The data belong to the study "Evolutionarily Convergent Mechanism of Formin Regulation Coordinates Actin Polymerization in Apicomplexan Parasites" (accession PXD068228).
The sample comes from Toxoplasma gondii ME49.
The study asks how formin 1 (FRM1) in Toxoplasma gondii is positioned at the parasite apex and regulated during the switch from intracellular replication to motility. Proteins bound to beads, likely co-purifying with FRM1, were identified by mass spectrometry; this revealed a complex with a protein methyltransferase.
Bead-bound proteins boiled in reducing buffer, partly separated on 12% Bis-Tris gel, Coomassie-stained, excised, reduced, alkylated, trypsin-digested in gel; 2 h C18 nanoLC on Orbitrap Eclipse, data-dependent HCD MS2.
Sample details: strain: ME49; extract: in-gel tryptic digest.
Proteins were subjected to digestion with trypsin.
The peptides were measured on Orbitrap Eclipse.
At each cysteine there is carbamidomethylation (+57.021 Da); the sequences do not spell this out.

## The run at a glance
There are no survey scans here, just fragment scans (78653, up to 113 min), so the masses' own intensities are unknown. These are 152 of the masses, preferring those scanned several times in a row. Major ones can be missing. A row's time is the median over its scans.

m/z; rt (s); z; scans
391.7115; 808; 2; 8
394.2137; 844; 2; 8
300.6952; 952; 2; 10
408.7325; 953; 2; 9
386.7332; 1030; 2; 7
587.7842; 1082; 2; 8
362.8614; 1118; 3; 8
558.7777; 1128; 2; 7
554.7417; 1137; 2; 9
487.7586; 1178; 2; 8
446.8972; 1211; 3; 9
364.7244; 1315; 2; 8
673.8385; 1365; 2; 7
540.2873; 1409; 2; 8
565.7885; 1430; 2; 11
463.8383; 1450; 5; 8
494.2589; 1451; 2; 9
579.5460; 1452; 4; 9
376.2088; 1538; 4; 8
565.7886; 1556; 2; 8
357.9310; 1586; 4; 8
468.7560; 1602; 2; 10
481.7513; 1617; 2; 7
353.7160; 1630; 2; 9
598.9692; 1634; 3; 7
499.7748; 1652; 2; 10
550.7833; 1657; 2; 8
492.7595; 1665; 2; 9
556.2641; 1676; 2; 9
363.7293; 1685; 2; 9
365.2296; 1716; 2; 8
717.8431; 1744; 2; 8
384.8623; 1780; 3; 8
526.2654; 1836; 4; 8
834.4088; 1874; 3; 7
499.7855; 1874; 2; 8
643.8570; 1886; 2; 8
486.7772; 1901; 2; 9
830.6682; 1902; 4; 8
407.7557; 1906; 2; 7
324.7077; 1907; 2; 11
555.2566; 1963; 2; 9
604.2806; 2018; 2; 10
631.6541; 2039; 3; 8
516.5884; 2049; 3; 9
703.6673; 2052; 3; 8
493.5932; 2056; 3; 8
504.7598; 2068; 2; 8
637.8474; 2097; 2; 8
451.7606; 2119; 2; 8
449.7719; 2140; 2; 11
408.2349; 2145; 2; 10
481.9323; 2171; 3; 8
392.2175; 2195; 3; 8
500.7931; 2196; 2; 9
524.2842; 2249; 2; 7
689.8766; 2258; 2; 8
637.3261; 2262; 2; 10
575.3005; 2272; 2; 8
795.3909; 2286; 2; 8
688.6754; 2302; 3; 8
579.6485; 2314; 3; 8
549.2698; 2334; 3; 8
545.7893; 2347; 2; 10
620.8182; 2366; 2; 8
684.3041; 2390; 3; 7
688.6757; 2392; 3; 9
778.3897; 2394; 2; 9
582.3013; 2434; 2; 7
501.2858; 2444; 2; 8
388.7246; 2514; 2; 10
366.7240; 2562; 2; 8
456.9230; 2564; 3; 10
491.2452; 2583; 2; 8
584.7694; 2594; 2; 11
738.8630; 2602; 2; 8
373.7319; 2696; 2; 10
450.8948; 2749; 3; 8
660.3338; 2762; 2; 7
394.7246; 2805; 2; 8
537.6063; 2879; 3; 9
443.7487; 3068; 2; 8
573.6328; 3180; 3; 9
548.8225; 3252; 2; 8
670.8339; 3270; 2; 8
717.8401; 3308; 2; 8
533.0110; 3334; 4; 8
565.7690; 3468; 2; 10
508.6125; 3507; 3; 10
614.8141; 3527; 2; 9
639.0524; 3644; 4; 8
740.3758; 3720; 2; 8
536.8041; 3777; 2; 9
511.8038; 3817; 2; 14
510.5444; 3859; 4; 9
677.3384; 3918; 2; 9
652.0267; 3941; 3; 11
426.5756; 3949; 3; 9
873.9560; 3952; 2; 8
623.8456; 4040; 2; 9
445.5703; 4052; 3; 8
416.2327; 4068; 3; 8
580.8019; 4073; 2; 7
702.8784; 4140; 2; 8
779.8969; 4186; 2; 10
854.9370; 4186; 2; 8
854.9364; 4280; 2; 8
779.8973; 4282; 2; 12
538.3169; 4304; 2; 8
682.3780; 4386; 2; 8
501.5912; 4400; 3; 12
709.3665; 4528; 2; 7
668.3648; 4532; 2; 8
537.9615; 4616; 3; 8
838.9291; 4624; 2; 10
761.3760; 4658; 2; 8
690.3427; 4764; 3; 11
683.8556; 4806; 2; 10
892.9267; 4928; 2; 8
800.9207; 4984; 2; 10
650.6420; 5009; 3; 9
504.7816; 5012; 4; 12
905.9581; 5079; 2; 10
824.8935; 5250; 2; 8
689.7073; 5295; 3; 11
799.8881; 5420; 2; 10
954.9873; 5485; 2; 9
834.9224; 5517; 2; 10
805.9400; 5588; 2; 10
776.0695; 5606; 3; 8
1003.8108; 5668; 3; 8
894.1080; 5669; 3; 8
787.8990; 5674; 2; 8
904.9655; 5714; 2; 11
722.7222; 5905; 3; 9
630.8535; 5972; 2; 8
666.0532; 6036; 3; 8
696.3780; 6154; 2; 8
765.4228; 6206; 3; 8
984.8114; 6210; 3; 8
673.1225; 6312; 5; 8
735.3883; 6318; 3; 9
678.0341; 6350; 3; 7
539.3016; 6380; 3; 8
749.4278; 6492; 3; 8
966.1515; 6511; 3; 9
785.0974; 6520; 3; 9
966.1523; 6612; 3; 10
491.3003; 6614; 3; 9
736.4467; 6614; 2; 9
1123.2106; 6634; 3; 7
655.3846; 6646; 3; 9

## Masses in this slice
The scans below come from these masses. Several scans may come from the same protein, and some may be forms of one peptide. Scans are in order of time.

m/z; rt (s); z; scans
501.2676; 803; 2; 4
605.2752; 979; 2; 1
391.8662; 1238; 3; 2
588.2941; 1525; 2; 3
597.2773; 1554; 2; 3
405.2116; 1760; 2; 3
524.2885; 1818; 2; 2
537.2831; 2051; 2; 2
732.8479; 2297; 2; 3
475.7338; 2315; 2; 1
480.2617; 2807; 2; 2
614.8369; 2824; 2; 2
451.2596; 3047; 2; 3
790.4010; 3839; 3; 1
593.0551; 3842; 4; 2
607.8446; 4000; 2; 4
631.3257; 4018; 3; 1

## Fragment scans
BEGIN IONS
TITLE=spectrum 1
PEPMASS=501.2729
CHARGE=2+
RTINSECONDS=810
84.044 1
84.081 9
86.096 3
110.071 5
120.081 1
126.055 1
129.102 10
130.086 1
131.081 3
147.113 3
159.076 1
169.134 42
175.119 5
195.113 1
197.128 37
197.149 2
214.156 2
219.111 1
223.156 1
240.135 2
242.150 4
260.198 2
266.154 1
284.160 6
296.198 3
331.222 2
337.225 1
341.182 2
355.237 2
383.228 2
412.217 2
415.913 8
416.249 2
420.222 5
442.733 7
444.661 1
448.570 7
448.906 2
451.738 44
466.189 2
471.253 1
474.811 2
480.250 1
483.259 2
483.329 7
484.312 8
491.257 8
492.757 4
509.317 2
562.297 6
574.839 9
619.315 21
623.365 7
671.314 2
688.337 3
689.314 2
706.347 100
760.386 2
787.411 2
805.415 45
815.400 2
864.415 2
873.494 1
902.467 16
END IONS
Marked peaks: 175.12 = y1, 420.22 = y4, 491.26 = y5, 562.30 = y6, 619.32 = y7, 706.35 = y8, 805.42 = y9, 902.47 = y10, 451.74 = y10 2+, 197.13 = b2, 296.20 = b3, 383.23 = b4, 688.34 = y8-H2O, 787.41 = y9-H2O, 442.73 = y10-H2O 2+, 169.13 = a2, 355.24 = a4, 492.76 = precursor-NH3 2+, 131.08 = internal GT-CO, 159.08 = internal GT, 284.16 = internal PVS, 341.18 = internal PVSG, 412.22 = internal PVSGA, 483.26 = internal PVSGAA
Hits:
* VPVSGAAGTSR [firm]
Source protein: Palmitoyltransferase (TGME49_278850, A0A125YWM0)

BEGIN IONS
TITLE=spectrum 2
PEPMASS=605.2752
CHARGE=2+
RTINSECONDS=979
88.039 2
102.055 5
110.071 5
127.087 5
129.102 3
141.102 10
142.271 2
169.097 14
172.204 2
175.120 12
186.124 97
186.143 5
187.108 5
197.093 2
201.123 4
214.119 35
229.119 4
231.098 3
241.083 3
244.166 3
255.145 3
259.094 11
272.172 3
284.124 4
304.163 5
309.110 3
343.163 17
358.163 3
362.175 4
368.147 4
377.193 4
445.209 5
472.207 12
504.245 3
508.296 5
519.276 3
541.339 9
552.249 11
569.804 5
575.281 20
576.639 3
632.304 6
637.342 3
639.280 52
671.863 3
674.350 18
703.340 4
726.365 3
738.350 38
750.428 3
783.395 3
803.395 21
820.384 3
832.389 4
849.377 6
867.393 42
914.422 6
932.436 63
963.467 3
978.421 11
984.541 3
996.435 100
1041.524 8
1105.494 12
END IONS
Marked peaks: 175.12 = y1, 304.16 = y2, 552.25 = y4, 639.28 = y5, 738.35 = y6, 867.39 = y7, 996.44 = y8, 214.12 = b2, 343.16 = b3, 472.21 = b4, 575.28 = y5-CH4SO, 674.35 = y6-CH4SO, 803.40 = y7-CH4SO, 849.38 = y7-H2O, 932.44 = y8-CH4SO, 978.42 = y8-H2O, 197.09 = b2-NH3, 186.12 = a2, 169.10 = internal VS-H2O, 187.11 = internal VS, 201.12 = internal VE-CO, 229.12 = internal VE, 231.10 = internal EE-CO, 241.08 = internal EE-H2O, 259.09 = internal EE, 358.16 = internal VEE, 102.06 = imm E
Hits:
* NVEEVSTM(ox)ER [firm]
Source protein: Thioredoxin domain-containing protein (TGME49_201800, A0A125YM53)

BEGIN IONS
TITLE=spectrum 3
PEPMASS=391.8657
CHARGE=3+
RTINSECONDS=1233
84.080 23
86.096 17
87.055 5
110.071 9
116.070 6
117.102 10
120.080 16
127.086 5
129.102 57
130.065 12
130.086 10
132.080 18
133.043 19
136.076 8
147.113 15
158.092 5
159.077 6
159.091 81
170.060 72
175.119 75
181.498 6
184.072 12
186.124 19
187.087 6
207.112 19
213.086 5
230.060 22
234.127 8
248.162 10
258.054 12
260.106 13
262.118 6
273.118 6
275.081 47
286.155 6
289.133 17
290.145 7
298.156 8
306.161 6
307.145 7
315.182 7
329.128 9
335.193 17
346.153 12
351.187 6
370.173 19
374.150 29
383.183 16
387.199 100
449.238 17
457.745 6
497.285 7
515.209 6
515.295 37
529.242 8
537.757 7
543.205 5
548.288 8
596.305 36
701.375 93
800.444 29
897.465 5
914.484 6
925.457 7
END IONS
Marked peaks: 175.12 = y1, 290.15 = y2, 387.20 = y3, 515.30 = y4, 701.38 = y5, 351.19 = y5 2+, 800.44 = y6, 914.48 = y7, 457.75 = y7 2+, 537.76 = y8 2+, 260.11 = b2, 374.15 = b3, 158.09 = y1-NH3, 273.12 = y2-NH3, 370.17 = y3-NH3, 497.29 = y4-H2O, 897.47 = y7-NH3, 449.24 = y7-NH3 2+, 529.24 = y8-NH3 2+, 346.15 = a3, 213.09 = internal PD, 275.08 = internal CN, 286.16 = internal VW, 315.18 = internal WK, 84.08 = imm K-NH3, 87.06 = imm N, 133.04 = imm C(cam), 159.09 = imm W
Hits:
* VCNVWKPDR [firm]
Source protein: Palmitoyltransferase (TGME49_278850, A0A125YWM0)

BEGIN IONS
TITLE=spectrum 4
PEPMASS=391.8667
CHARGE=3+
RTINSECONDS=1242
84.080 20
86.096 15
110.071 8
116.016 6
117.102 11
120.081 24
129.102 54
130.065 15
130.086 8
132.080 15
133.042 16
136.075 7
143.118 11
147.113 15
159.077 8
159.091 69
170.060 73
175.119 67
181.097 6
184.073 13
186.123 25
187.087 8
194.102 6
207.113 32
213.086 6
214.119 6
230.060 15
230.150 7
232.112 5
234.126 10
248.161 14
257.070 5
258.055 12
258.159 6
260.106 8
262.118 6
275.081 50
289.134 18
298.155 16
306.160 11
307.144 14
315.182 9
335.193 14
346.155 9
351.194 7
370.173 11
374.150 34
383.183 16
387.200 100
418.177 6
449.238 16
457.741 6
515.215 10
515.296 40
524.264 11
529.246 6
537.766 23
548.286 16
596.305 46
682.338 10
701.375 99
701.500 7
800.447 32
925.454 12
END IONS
Same precursor as scan 3 and at about the same time. Shared peaks include that scan's y1, y3, y4, y5, y5 2+, y6, y7 2+ and y8 2+.
Marked peaks: 175.12 = y1, 387.20 = y3, 194.10 = y3 2+, 515.30 = y4, 701.38 = y5, 351.19 = y5 2+, 800.45 = y6, 457.74 = y7 2+, 537.77 = y8 2+, 260.11 = b2, 374.15 = b3, 370.17 = y3-NH3, 449.24 = y7-NH3 2+, 529.25 = y8-NH3 2+, 232.11 = a2, 346.16 = a3, 186.12 = internal NV-CO, 213.09 = internal PD, 214.12 = internal NV, 275.08 = internal CN, 315.18 = internal WK, 84.08 = imm K-NH3, 133.04 = imm C(cam), 159.09 = imm W
Hits:
* VCNVWKPDR [firm]
Source protein: Palmitoyltransferase (TGME49_278850, A0A125YWM0)

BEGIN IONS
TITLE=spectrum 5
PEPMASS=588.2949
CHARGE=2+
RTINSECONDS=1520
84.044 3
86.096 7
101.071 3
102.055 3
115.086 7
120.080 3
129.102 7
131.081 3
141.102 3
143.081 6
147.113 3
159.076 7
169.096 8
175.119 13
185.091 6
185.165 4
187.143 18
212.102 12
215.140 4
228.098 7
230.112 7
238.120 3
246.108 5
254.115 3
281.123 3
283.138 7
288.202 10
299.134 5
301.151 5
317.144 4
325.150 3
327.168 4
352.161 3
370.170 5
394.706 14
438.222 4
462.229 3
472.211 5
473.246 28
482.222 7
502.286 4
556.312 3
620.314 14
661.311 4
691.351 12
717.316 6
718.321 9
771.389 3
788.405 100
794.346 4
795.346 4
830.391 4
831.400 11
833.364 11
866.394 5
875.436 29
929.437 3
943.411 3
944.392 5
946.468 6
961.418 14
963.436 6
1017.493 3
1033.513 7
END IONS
Marked peaks: 175.12 = y1, 473.25 = y5, 620.31 = y6, 691.35 = y7, 788.41 = y8, 394.71 = y8 2+, 875.44 = y9, 438.22 = y9 2+, 946.47 = y10, 1033.51 = y11, 143.08 = b2, 230.11 = b3, 301.15 = b4, 212.10 = b3-H2O, 283.14 = b4-H2O, 370.17 = b5-H2O, 115.09 = a2, 131.08 = internal AS-CO, 141.10 = internal PA-CO, 159.08 = internal AS, 169.10 = internal PA, 185.09 = internal SP, 228.10 = internal SAS-H2O, 246.11 = internal SAS, 299.13 = internal PSGG, 317.14 = internal ASAS, 327.17 = internal ASPA, 120.08 = imm F
Hits:
* AASASPAFPSGGR [firm]
Source protein: RNA polymerase-associated protein RTF1 (RTF1, S8FA68)

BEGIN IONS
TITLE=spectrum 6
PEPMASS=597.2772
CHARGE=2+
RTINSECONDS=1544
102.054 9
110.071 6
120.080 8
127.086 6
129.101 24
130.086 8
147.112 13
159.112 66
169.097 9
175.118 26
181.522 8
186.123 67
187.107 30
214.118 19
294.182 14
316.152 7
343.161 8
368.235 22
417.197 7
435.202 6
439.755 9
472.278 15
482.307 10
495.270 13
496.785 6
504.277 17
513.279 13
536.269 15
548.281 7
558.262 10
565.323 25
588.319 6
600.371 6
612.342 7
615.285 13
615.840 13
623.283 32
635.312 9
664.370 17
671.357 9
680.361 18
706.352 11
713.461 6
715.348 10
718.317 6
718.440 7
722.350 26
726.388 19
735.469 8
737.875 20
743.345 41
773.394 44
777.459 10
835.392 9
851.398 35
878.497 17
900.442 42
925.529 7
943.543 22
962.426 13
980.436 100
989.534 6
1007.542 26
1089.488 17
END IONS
Relative to scan 2, this peptide measures about 16.00 Da lighter. The peaks in common include scan 2's b2, b3 and y1. Shifted by that mass: scan 2's y5 to 623.28, y6 to 722.35, y7 to 851.40, y8 to 980.44.
Marked peaks: 175.12 = y1, 435.20 = y3, 623.28 = y5, 722.35 = y6, 851.40 = y7, 980.44 = y8, 214.12 = b2, 343.16 = b3, 962.43 = y8-H2O, 186.12 = a2, 316.15 = internal EVS, 417.20 = internal EVST, 102.05 = imm E
Hits:
* NVEEVSTMER [firm]
Source protein: Thioredoxin domain-containing protein (TGME49_201800, A0A125YM53)

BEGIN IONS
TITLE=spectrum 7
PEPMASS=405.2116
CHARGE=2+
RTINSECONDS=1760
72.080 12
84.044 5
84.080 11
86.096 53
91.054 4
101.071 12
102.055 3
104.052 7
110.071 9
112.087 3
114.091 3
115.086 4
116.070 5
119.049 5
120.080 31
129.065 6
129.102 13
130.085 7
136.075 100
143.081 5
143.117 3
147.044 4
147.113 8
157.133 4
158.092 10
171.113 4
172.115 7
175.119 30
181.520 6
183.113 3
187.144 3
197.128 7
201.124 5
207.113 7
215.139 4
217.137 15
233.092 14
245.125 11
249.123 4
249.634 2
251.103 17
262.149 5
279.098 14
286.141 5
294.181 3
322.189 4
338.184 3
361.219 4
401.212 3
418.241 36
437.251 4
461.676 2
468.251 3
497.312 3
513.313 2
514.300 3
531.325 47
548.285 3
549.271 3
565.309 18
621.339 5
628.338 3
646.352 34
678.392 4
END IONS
Marked peaks: 175.12 = y1, 262.15 = y2, 361.22 = y3, 418.24 = y4, 531.33 = y5, 646.35 = y6, 279.10 = b2, 158.09 = y1-NH3, 245.13 = y2-NH3, 401.21 = y4-NH3, 513.31 = y5-H2O, 514.30 = y5-NH3, 628.34 = y6-H2O, 251.10 = a2, 143.12 = internal LG-CO, 171.11 = internal LG, 286.14 = internal DLG, 72.08 = imm V, 86.10 = imm L/I, 112.09 = imm R-NH3, 136.08 = imm Y
Hits:
* YDLGVSR [firm]
Source protein: Palmitoyltransferase (TGME49_278850, A0A125YWM0)

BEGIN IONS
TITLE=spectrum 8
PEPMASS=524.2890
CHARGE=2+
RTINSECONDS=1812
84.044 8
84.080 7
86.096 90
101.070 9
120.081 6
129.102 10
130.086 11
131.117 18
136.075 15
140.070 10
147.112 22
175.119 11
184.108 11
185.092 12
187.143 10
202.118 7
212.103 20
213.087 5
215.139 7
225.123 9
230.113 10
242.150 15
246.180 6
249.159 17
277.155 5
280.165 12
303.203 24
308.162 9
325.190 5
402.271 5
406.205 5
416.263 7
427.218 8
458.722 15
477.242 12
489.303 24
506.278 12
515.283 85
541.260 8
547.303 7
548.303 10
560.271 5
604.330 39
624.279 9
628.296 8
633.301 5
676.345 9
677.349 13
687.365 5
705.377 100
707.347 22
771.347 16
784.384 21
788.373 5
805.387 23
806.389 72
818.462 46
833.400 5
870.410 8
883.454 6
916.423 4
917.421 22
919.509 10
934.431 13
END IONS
Marked peaks: 147.11 = y1, 246.18 = y2, 303.20 = y3, 402.27 = y4, 489.30 = y5, 604.33 = y6, 705.38 = y7, 818.46 = y8, 919.51 = y9, 230.11 = b2, 129.10 = y1-H2O, 130.09 = y1-NH3, 687.37 = y7-H2O, 212.10 = b2-H2O, 213.09 = b2-NH3, 325.19 = b3-H2O, 427.22 = b4-NH3, 541.26 = b5-H2O, 628.30 = b6-H2O, 784.38 = b8-H2O, 883.45 = b9-H2O, 101.07 = a1, 202.12 = a2, 515.28 = precursor-H2O 2+, 187.14 = internal TI-CO, 215.14 = internal TI, 84.04 = imm Q-NH3, 84.08 = imm K-NH3, 86.10 = imm L/I
Hits:
* QTITDSVGVK [firm]
Source protein: Thioredoxin domain-containing protein (TGME49_201800, A0A125YM53)

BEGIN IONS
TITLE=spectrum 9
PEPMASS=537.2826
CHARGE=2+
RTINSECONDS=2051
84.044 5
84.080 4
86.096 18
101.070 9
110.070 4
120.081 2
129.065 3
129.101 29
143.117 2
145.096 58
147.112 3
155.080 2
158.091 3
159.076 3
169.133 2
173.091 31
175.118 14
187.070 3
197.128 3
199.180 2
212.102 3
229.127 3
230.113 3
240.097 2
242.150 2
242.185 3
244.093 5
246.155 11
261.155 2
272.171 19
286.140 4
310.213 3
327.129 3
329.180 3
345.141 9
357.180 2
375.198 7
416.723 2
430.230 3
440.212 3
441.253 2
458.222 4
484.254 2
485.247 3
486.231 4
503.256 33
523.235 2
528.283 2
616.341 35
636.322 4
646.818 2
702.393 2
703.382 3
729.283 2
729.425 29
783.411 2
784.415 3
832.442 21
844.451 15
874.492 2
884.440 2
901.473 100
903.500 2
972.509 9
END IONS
Marked peaks: 175.12 = y1, 246.16 = y2, 375.20 = y3, 503.26 = y4, 616.34 = y5, 729.43 = y6, 844.45 = y7, 901.47 = y8, 972.51 = y9, 173.09 = b2, 230.11 = b3, 345.14 = b4, 458.22 = b5, 158.09 = y1-NH3, 229.13 = y2-NH3, 485.25 = y4-H2O, 486.23 = y4-NH3, 884.44 = y8-NH3, 155.08 = b2-H2O, 212.10 = b3-H2O, 327.13 = b4-H2O, 440.21 = b5-H2O, 145.10 = a2, 430.23 = a5, 129.07 = internal AG, 242.15 = internal IQ, 244.09 = internal AGD, 286.14 = internal GDL, 84.04 = imm E-H2O, 86.10 = imm L/I, 101.07 = imm Q
Hits:
* TAGDLIQEAR [firm]
Source protein: Thioredoxin domain-containing protein (TGME49_201800, A0A125YM53)

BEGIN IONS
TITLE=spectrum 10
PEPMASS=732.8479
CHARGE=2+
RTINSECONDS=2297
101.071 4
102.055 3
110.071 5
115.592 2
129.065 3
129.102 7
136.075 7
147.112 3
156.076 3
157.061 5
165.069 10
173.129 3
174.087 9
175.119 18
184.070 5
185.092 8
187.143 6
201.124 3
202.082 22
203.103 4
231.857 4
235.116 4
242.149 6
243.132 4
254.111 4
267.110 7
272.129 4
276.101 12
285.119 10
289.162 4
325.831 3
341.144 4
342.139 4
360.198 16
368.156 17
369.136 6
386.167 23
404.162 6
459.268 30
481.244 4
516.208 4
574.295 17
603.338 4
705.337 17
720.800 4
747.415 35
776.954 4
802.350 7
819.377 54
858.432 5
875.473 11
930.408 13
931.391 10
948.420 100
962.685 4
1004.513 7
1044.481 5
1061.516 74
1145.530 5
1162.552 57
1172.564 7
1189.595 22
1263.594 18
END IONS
Marked peaks: 175.12 = y1, 289.16 = y2, 360.20 = y3, 459.27 = y4, 574.30 = y5, 705.34 = y6, 819.38 = y7, 948.42 = y8, 1061.52 = y9, 1162.55 = y10, 1263.59 = y11, 202.08 = b2, 802.35 = y7-NH3, 930.41 = y8-H2O, 931.39 = y8-NH3, 1044.48 = y9-NH3, 1145.53 = y10-NH3, 184.07 = b2-H2O, 285.12 = b3-H2O, 386.17 = b4-H2O, 174.09 = a2, 185.09 = internal TT-H2O, 203.10 = internal TT, 243.13 = internal IE, 102.06 = imm E
Hits:
* NSTTIENMDVANR [good]
Source protein: Palmitoyltransferase (TGME49_278850, A0A125YWM0)

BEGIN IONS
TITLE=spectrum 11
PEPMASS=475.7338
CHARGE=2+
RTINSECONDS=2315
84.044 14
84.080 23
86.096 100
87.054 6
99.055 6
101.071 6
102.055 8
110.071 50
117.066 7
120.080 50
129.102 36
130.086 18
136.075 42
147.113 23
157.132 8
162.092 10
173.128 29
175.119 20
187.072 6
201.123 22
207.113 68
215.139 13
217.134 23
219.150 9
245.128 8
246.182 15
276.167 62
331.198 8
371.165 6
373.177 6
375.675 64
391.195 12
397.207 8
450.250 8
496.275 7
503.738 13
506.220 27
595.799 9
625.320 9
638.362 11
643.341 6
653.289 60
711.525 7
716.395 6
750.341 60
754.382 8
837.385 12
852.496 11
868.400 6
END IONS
Marked peaks: 175.12 = y1, 276.17 = y2, 391.20 = y3, 506.22 = y4, 653.29 = y5, 750.34 = y6, 375.68 = y6 2+, 837.39 = y7, 201.12 = b2, 173.13 = a2, 217.13 = internal PF-CO, 245.13 = internal PF, 86.10 = imm L/I, 120.08 = imm F
Hits:
* LSPFDDTR [firm]
Source protein: RNA polymerase-associated protein RTF1 (RTF1, S8FA68)

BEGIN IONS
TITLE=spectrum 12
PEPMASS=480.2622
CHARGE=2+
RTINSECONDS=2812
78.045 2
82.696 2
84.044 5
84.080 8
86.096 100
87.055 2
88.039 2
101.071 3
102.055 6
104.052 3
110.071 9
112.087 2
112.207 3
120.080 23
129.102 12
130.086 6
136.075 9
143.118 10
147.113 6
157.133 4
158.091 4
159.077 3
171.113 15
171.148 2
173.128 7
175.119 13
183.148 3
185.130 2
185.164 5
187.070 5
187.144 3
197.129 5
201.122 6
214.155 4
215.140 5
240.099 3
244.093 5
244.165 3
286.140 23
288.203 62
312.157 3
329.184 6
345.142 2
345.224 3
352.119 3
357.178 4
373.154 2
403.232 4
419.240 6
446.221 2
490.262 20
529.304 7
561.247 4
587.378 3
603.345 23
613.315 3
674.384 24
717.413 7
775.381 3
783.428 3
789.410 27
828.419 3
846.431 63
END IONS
Marked peaks: 175.12 = y1, 288.20 = y2, 403.23 = y3, 490.26 = y4, 603.35 = y5, 674.38 = y6, 789.41 = y7, 846.43 = y8, 171.11 = b2, 286.14 = b3, 357.18 = b4, 158.09 = y1-NH3, 329.18 = y6-NH3 2+, 828.42 = y8-H2O, 143.12 = a2, 157.13 = internal AL-CO, 159.08 = internal DA-CO, 173.13 = internal LS-CO, 185.13 = internal AL, 187.07 = internal DA, 201.12 = internal LS, 244.09 = internal GDA, 86.10 = imm L/I, 88.04 = imm D, 112.09 = imm R-NH3
Hits:
* LGDALSDIR [firm]
Source protein: RNA polymerase-associated protein RTF1 (RTF1, S8FA68)

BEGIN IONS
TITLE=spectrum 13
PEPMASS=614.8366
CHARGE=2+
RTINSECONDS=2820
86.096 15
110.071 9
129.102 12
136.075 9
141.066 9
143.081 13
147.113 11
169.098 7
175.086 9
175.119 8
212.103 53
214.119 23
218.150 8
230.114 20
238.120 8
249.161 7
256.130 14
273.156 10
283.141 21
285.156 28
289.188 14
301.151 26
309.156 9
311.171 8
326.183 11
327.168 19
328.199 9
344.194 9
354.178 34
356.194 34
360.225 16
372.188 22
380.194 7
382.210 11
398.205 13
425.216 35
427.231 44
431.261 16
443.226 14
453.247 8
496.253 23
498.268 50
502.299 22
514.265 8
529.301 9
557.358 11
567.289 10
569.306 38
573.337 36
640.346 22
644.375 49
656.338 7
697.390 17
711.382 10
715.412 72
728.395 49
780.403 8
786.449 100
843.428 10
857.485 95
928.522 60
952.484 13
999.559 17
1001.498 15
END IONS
Marked peaks: 175.12 = y1, 786.45 = y6, 999.56 = y8, 230.11 = b3, 141.07 = b2-H2O, 212.10 = b3-H2O
Hits:
* SAARGRQAQQR [fair]
Source protein: RNA polymerase-associated protein RTF1 (RTF1, S8FA68), if the peptide is right

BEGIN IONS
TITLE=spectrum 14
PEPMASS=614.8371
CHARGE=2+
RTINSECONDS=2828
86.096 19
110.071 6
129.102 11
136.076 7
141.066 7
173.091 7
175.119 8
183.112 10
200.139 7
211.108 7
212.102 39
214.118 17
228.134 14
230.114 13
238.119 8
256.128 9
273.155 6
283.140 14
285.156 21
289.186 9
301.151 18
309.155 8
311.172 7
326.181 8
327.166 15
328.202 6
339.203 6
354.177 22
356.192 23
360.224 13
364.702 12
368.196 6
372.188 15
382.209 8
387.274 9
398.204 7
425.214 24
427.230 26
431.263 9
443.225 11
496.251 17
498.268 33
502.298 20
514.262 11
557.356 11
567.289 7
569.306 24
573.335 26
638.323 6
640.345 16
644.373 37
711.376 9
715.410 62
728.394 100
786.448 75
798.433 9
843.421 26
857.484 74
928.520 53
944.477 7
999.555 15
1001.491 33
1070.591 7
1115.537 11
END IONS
Marked peaks: 175.12 = y1, 999.56 = y8, 1070.59 = y9, 230.11 = b3, 798.43 = b8, 141.07 = b2-H2O, 212.10 = b3-H2O
Hits:
* SAARGRQAQQR [good]
Source protein: RNA polymerase-associated protein RTF1 (RTF1, S8FA68)

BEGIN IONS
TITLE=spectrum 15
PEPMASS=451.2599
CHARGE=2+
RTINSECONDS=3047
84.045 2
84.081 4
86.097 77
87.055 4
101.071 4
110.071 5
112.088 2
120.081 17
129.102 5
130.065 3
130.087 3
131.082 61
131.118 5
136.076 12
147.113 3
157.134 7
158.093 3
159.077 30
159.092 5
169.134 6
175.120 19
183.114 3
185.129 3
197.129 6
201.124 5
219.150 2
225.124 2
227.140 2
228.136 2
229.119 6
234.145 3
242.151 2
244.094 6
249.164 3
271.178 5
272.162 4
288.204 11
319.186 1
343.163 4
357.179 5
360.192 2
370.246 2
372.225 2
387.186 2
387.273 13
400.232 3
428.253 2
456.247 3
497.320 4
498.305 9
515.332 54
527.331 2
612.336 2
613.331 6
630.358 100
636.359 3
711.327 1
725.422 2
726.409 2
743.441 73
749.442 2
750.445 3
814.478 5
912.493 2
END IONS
Marked peaks: 175.12 = y1, 288.20 = y2, 387.27 = y3, 515.33 = y4, 630.36 = y5, 743.44 = y6, 372.23 = y6 2+, 814.48 = y7, 159.08 = b2, 272.16 = b3, 387.19 = b4, 158.09 = y1-NH3, 271.18 = y2-NH3, 370.25 = y3-NH3, 497.32 = y4-H2O, 498.31 = y4-NH3, 613.33 = y5-NH3, 726.41 = y6-NH3, 131.08 = a2, 157.13 = internal AL-CO, 185.13 = internal AL, 201.12 = internal LD-CO, 228.14 = internal QV, 229.12 = internal LD, 244.09 = internal DQ, 343.16 = internal DQV, 357.18 = internal LDQ, 456.25 = internal LDQV, 84.05 = imm Q-NH3, 86.10 = imm L/I, 101.07 = imm Q, 112.09 = imm R-NH3
Hits:
* SALDQVLR [firm]
Source protein: Thioredoxin domain-containing protein (TGME49_201800, A0A125YM53)

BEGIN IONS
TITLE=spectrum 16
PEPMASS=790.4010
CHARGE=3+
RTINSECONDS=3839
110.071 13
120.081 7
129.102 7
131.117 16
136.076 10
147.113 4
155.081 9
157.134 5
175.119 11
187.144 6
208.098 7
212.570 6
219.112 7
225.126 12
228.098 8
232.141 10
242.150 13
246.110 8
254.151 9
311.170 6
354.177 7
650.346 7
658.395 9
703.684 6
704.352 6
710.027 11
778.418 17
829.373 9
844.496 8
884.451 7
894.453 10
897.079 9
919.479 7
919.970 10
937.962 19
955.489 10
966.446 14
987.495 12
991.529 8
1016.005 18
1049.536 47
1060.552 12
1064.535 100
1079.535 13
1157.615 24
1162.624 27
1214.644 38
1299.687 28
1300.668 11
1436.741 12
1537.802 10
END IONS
Marked peaks: 175.12 = y1, 778.42 = y6, 1049.54 = y9, 1162.62 = y10, 1299.69 = y11, 650.35 = y11 2+, 1436.74 = y12, 1537.80 = y13, 894.45 = y15 2+, 937.96 = y16 2+, 987.50 = y17 2+, 1016.01 = y18 2+, 1064.54 = y19 2+, 710.03 = y19 3+, 242.15 = b2, 225.13 = b2-NH3, 155.08 = internal PG, 254.15 = internal PGV, 110.07 = imm H, 136.08 = imm Y
Hits:
* LQPGVSSYTHHIGVDNLNVYR [good]
Source protein: Thioredoxin domain-containing protein (TGME49_201800, A0A125YM53)

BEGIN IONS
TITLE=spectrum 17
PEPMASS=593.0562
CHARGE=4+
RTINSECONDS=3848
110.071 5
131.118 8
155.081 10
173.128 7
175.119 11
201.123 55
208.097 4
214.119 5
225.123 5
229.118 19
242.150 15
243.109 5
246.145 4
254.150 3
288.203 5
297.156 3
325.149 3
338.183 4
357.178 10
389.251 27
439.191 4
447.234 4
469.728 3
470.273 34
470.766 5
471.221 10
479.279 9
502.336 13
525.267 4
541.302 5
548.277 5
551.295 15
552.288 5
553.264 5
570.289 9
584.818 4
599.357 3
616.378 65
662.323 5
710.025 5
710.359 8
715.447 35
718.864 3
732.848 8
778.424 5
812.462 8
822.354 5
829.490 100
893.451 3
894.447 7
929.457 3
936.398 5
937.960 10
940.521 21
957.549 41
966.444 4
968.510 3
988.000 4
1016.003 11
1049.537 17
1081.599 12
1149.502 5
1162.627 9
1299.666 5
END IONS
The same neutral mass as scan 16, in a different charge state and at about the same time. Shared peaks include that scan's y6, y9, y10, y11, y15 2+, y16 2+, y18 2+ and y19 3+.
Marked peaks: 175.12 = y1, 338.18 = y2, 551.30 = y4, 778.42 = y6, 893.45 = y7, 447.23 = y7 2+, 1049.54 = y9, 525.27 = y9 2+, 1162.63 = y10, 1299.67 = y11, 718.86 = y12 2+, 894.45 = y15 2+, 937.96 = y16 2+, 1016.00 = y18 2+, 710.03 = y19 3+, 242.15 = b2, 710.36 = y12-NH3 2+, 929.46 = y16-NH3 2+, 225.12 = b2-NH3, 110.07 = imm H
Hits:
* LQPGVSSYTHHIGVDNLNVYR [firm]
Source protein: Thioredoxin domain-containing protein (TGME49_201800, A0A125YM53)

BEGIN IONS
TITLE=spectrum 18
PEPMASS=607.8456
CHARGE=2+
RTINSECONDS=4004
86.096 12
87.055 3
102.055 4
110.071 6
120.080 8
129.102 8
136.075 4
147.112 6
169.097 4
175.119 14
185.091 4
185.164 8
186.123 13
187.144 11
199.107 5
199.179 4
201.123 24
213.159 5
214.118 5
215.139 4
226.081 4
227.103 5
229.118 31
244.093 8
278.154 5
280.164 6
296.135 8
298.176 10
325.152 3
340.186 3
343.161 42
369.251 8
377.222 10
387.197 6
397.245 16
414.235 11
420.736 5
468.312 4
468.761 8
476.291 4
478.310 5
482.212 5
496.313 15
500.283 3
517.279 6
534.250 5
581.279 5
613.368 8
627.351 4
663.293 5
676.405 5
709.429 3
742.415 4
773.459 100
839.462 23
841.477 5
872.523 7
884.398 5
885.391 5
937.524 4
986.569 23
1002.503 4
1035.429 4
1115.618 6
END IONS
Marked peaks: 147.11 = y1, 278.15 = y2, 377.22 = y3, 476.29 = y4, 676.41 = y6, 773.46 = y7, 872.52 = y8, 986.57 = y9, 1115.62 = y10, 229.12 = b2, 343.16 = b3, 937.52 = b9, 129.10 = y1-H2O, 325.15 = b3-H2O, 201.12 = a2, 185.09 = internal PS, 185.16 = internal LV-CO, 186.12 = internal NV-CO, 213.16 = internal LV, 214.12 = internal NV, 226.08 = internal EN-H2O, 244.09 = internal EN, 280.16 = internal PSL-H2O, 298.18 = internal PSL, 397.25 = internal VPSL, 496.31 = internal PSLVV, 627.35 = internal PSLVVM, 86.10 = imm L/I, 87.06 = imm N, 102.06 = imm E
Hits:
* VENVPSLVVMK [firm]
Source protein: Thioredoxin domain-containing protein (TGME49_201800, A0A125YM53)
Likely also present: ASHWVSDTPPELLPDR (3+), giving 175.12 = y1, 296.14 = b3, 387.20 = y3, 482.21 = b4, 500.28 = y4, 581.28 = b5, 613.37 = y5, 839.46 = y7

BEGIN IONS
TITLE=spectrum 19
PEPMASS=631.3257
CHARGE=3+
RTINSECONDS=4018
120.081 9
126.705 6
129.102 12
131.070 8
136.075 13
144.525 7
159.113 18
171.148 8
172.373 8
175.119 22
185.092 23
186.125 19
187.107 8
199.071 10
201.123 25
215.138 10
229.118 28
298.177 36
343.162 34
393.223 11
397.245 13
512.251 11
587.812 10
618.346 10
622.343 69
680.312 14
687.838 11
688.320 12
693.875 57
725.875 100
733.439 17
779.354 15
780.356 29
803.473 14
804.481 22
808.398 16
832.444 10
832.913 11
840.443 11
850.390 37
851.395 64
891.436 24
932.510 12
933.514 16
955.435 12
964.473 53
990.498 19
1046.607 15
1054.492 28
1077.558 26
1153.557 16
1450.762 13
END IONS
Compared with scan 18, this peptide measures about 677.28 Da heavier. The peaks in common include that scan's b2 and b3. Moved by the same mass: scan 18's y2 to 955.44 (y8 here), y3 to 1054.49 (y9 here), y4 to 1153.56 (y10 here), y7 to 1450.76 (y13 here).
Marked peaks: 175.12 = y1, 393.22 = y3, 680.31 = y6, 808.40 = y7, 955.44 = y8, 1054.49 = y9, 1153.56 = y10, 1450.76 = y13, 725.88 = y13 2+, 229.12 = b2, 343.16 = b3, 891.44 = y8-CH4SO, 990.50 = y9-CH4SO, 693.88 = y13-CH4SO 2+, 201.12 = a2, 298.18 = internal PSL, 397.25 = internal VPSL, 120.08 = imm F
Hits:
* VENVPSLVVM(ox)KGDDAFR [firm]
Source protein: Thioredoxin domain-containing protein (TGME49_201800, A0A125YM53)

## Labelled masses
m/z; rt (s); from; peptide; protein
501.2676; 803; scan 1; VPVSGAAGTSR; Palmitoyltransferase (A0A125YWM0)
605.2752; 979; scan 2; NVEEVSTM(ox)ER; Thioredoxin domain-containing protein (A0A125YM53)
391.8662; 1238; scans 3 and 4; VCNVWKPDR; Palmitoyltransferase (A0A125YWM0)
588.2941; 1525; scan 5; AASASPAFPSGGR; RTF1
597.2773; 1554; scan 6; NVEEVSTMER; Thioredoxin domain-containing protein (A0A125YM53)
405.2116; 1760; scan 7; YDLGVSR; Palmitoyltransferase (A0A125YWM0)
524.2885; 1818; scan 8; QTITDSVGVK; Thioredoxin domain-containing protein (A0A125YM53)
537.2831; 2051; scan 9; TAGDLIQEAR; Thioredoxin domain-containing protein (A0A125YM53)
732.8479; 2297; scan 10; NSTTIENMDVANR; Palmitoyltransferase (A0A125YWM0)
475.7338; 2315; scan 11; LSPFDDTR; RTF1
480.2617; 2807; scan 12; LGDALSDIR; RTF1
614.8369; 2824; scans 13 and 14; SAARGRQAQQR; RTF1
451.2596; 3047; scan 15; SALDQVLR; Thioredoxin domain-containing protein (A0A125YM53)
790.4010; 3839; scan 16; LQPGVSSYTHHIGVDNLNVYR; Thioredoxin domain-containing protein (A0A125YM53)
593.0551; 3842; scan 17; LQPGVSSYTHHIGVDNLNVYR; Thioredoxin domain-containing protein (A0A125YM53)
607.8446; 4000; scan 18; VENVPSLVVMK; Thioredoxin domain-containing protein (A0A125YM53)
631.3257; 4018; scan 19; VENVPSLVVM(ox)KGDDAFR; Thioredoxin domain-containing protein (A0A125YM53)

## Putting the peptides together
- Scans 1, 3, 4, 7 and 10: 4 peptides of Palmitoyltransferase (TGME49_278850, A0A125YWM0). These scans cover residues 70-80, 168-176, 296-308 and 313-319 of its 361 residues.
- Scans 2, 6, 8, 9, 15, 16, 17, 18 and 19: 7 peptides of Thioredoxin domain-containing protein (TGME49_201800, A0A125YM53). These scans cover residues 115-124, 187-231 and 241-261 of its 267 residues.
- Scans 5, 11, 12 and 14: 4 peptides of RNA polymerase-associated protein RTF1 (RTF1, S8FA68). These scans cover residues 3-13, 114-122 and 642-662 of its 783 residues. Scan 13 may belong here too.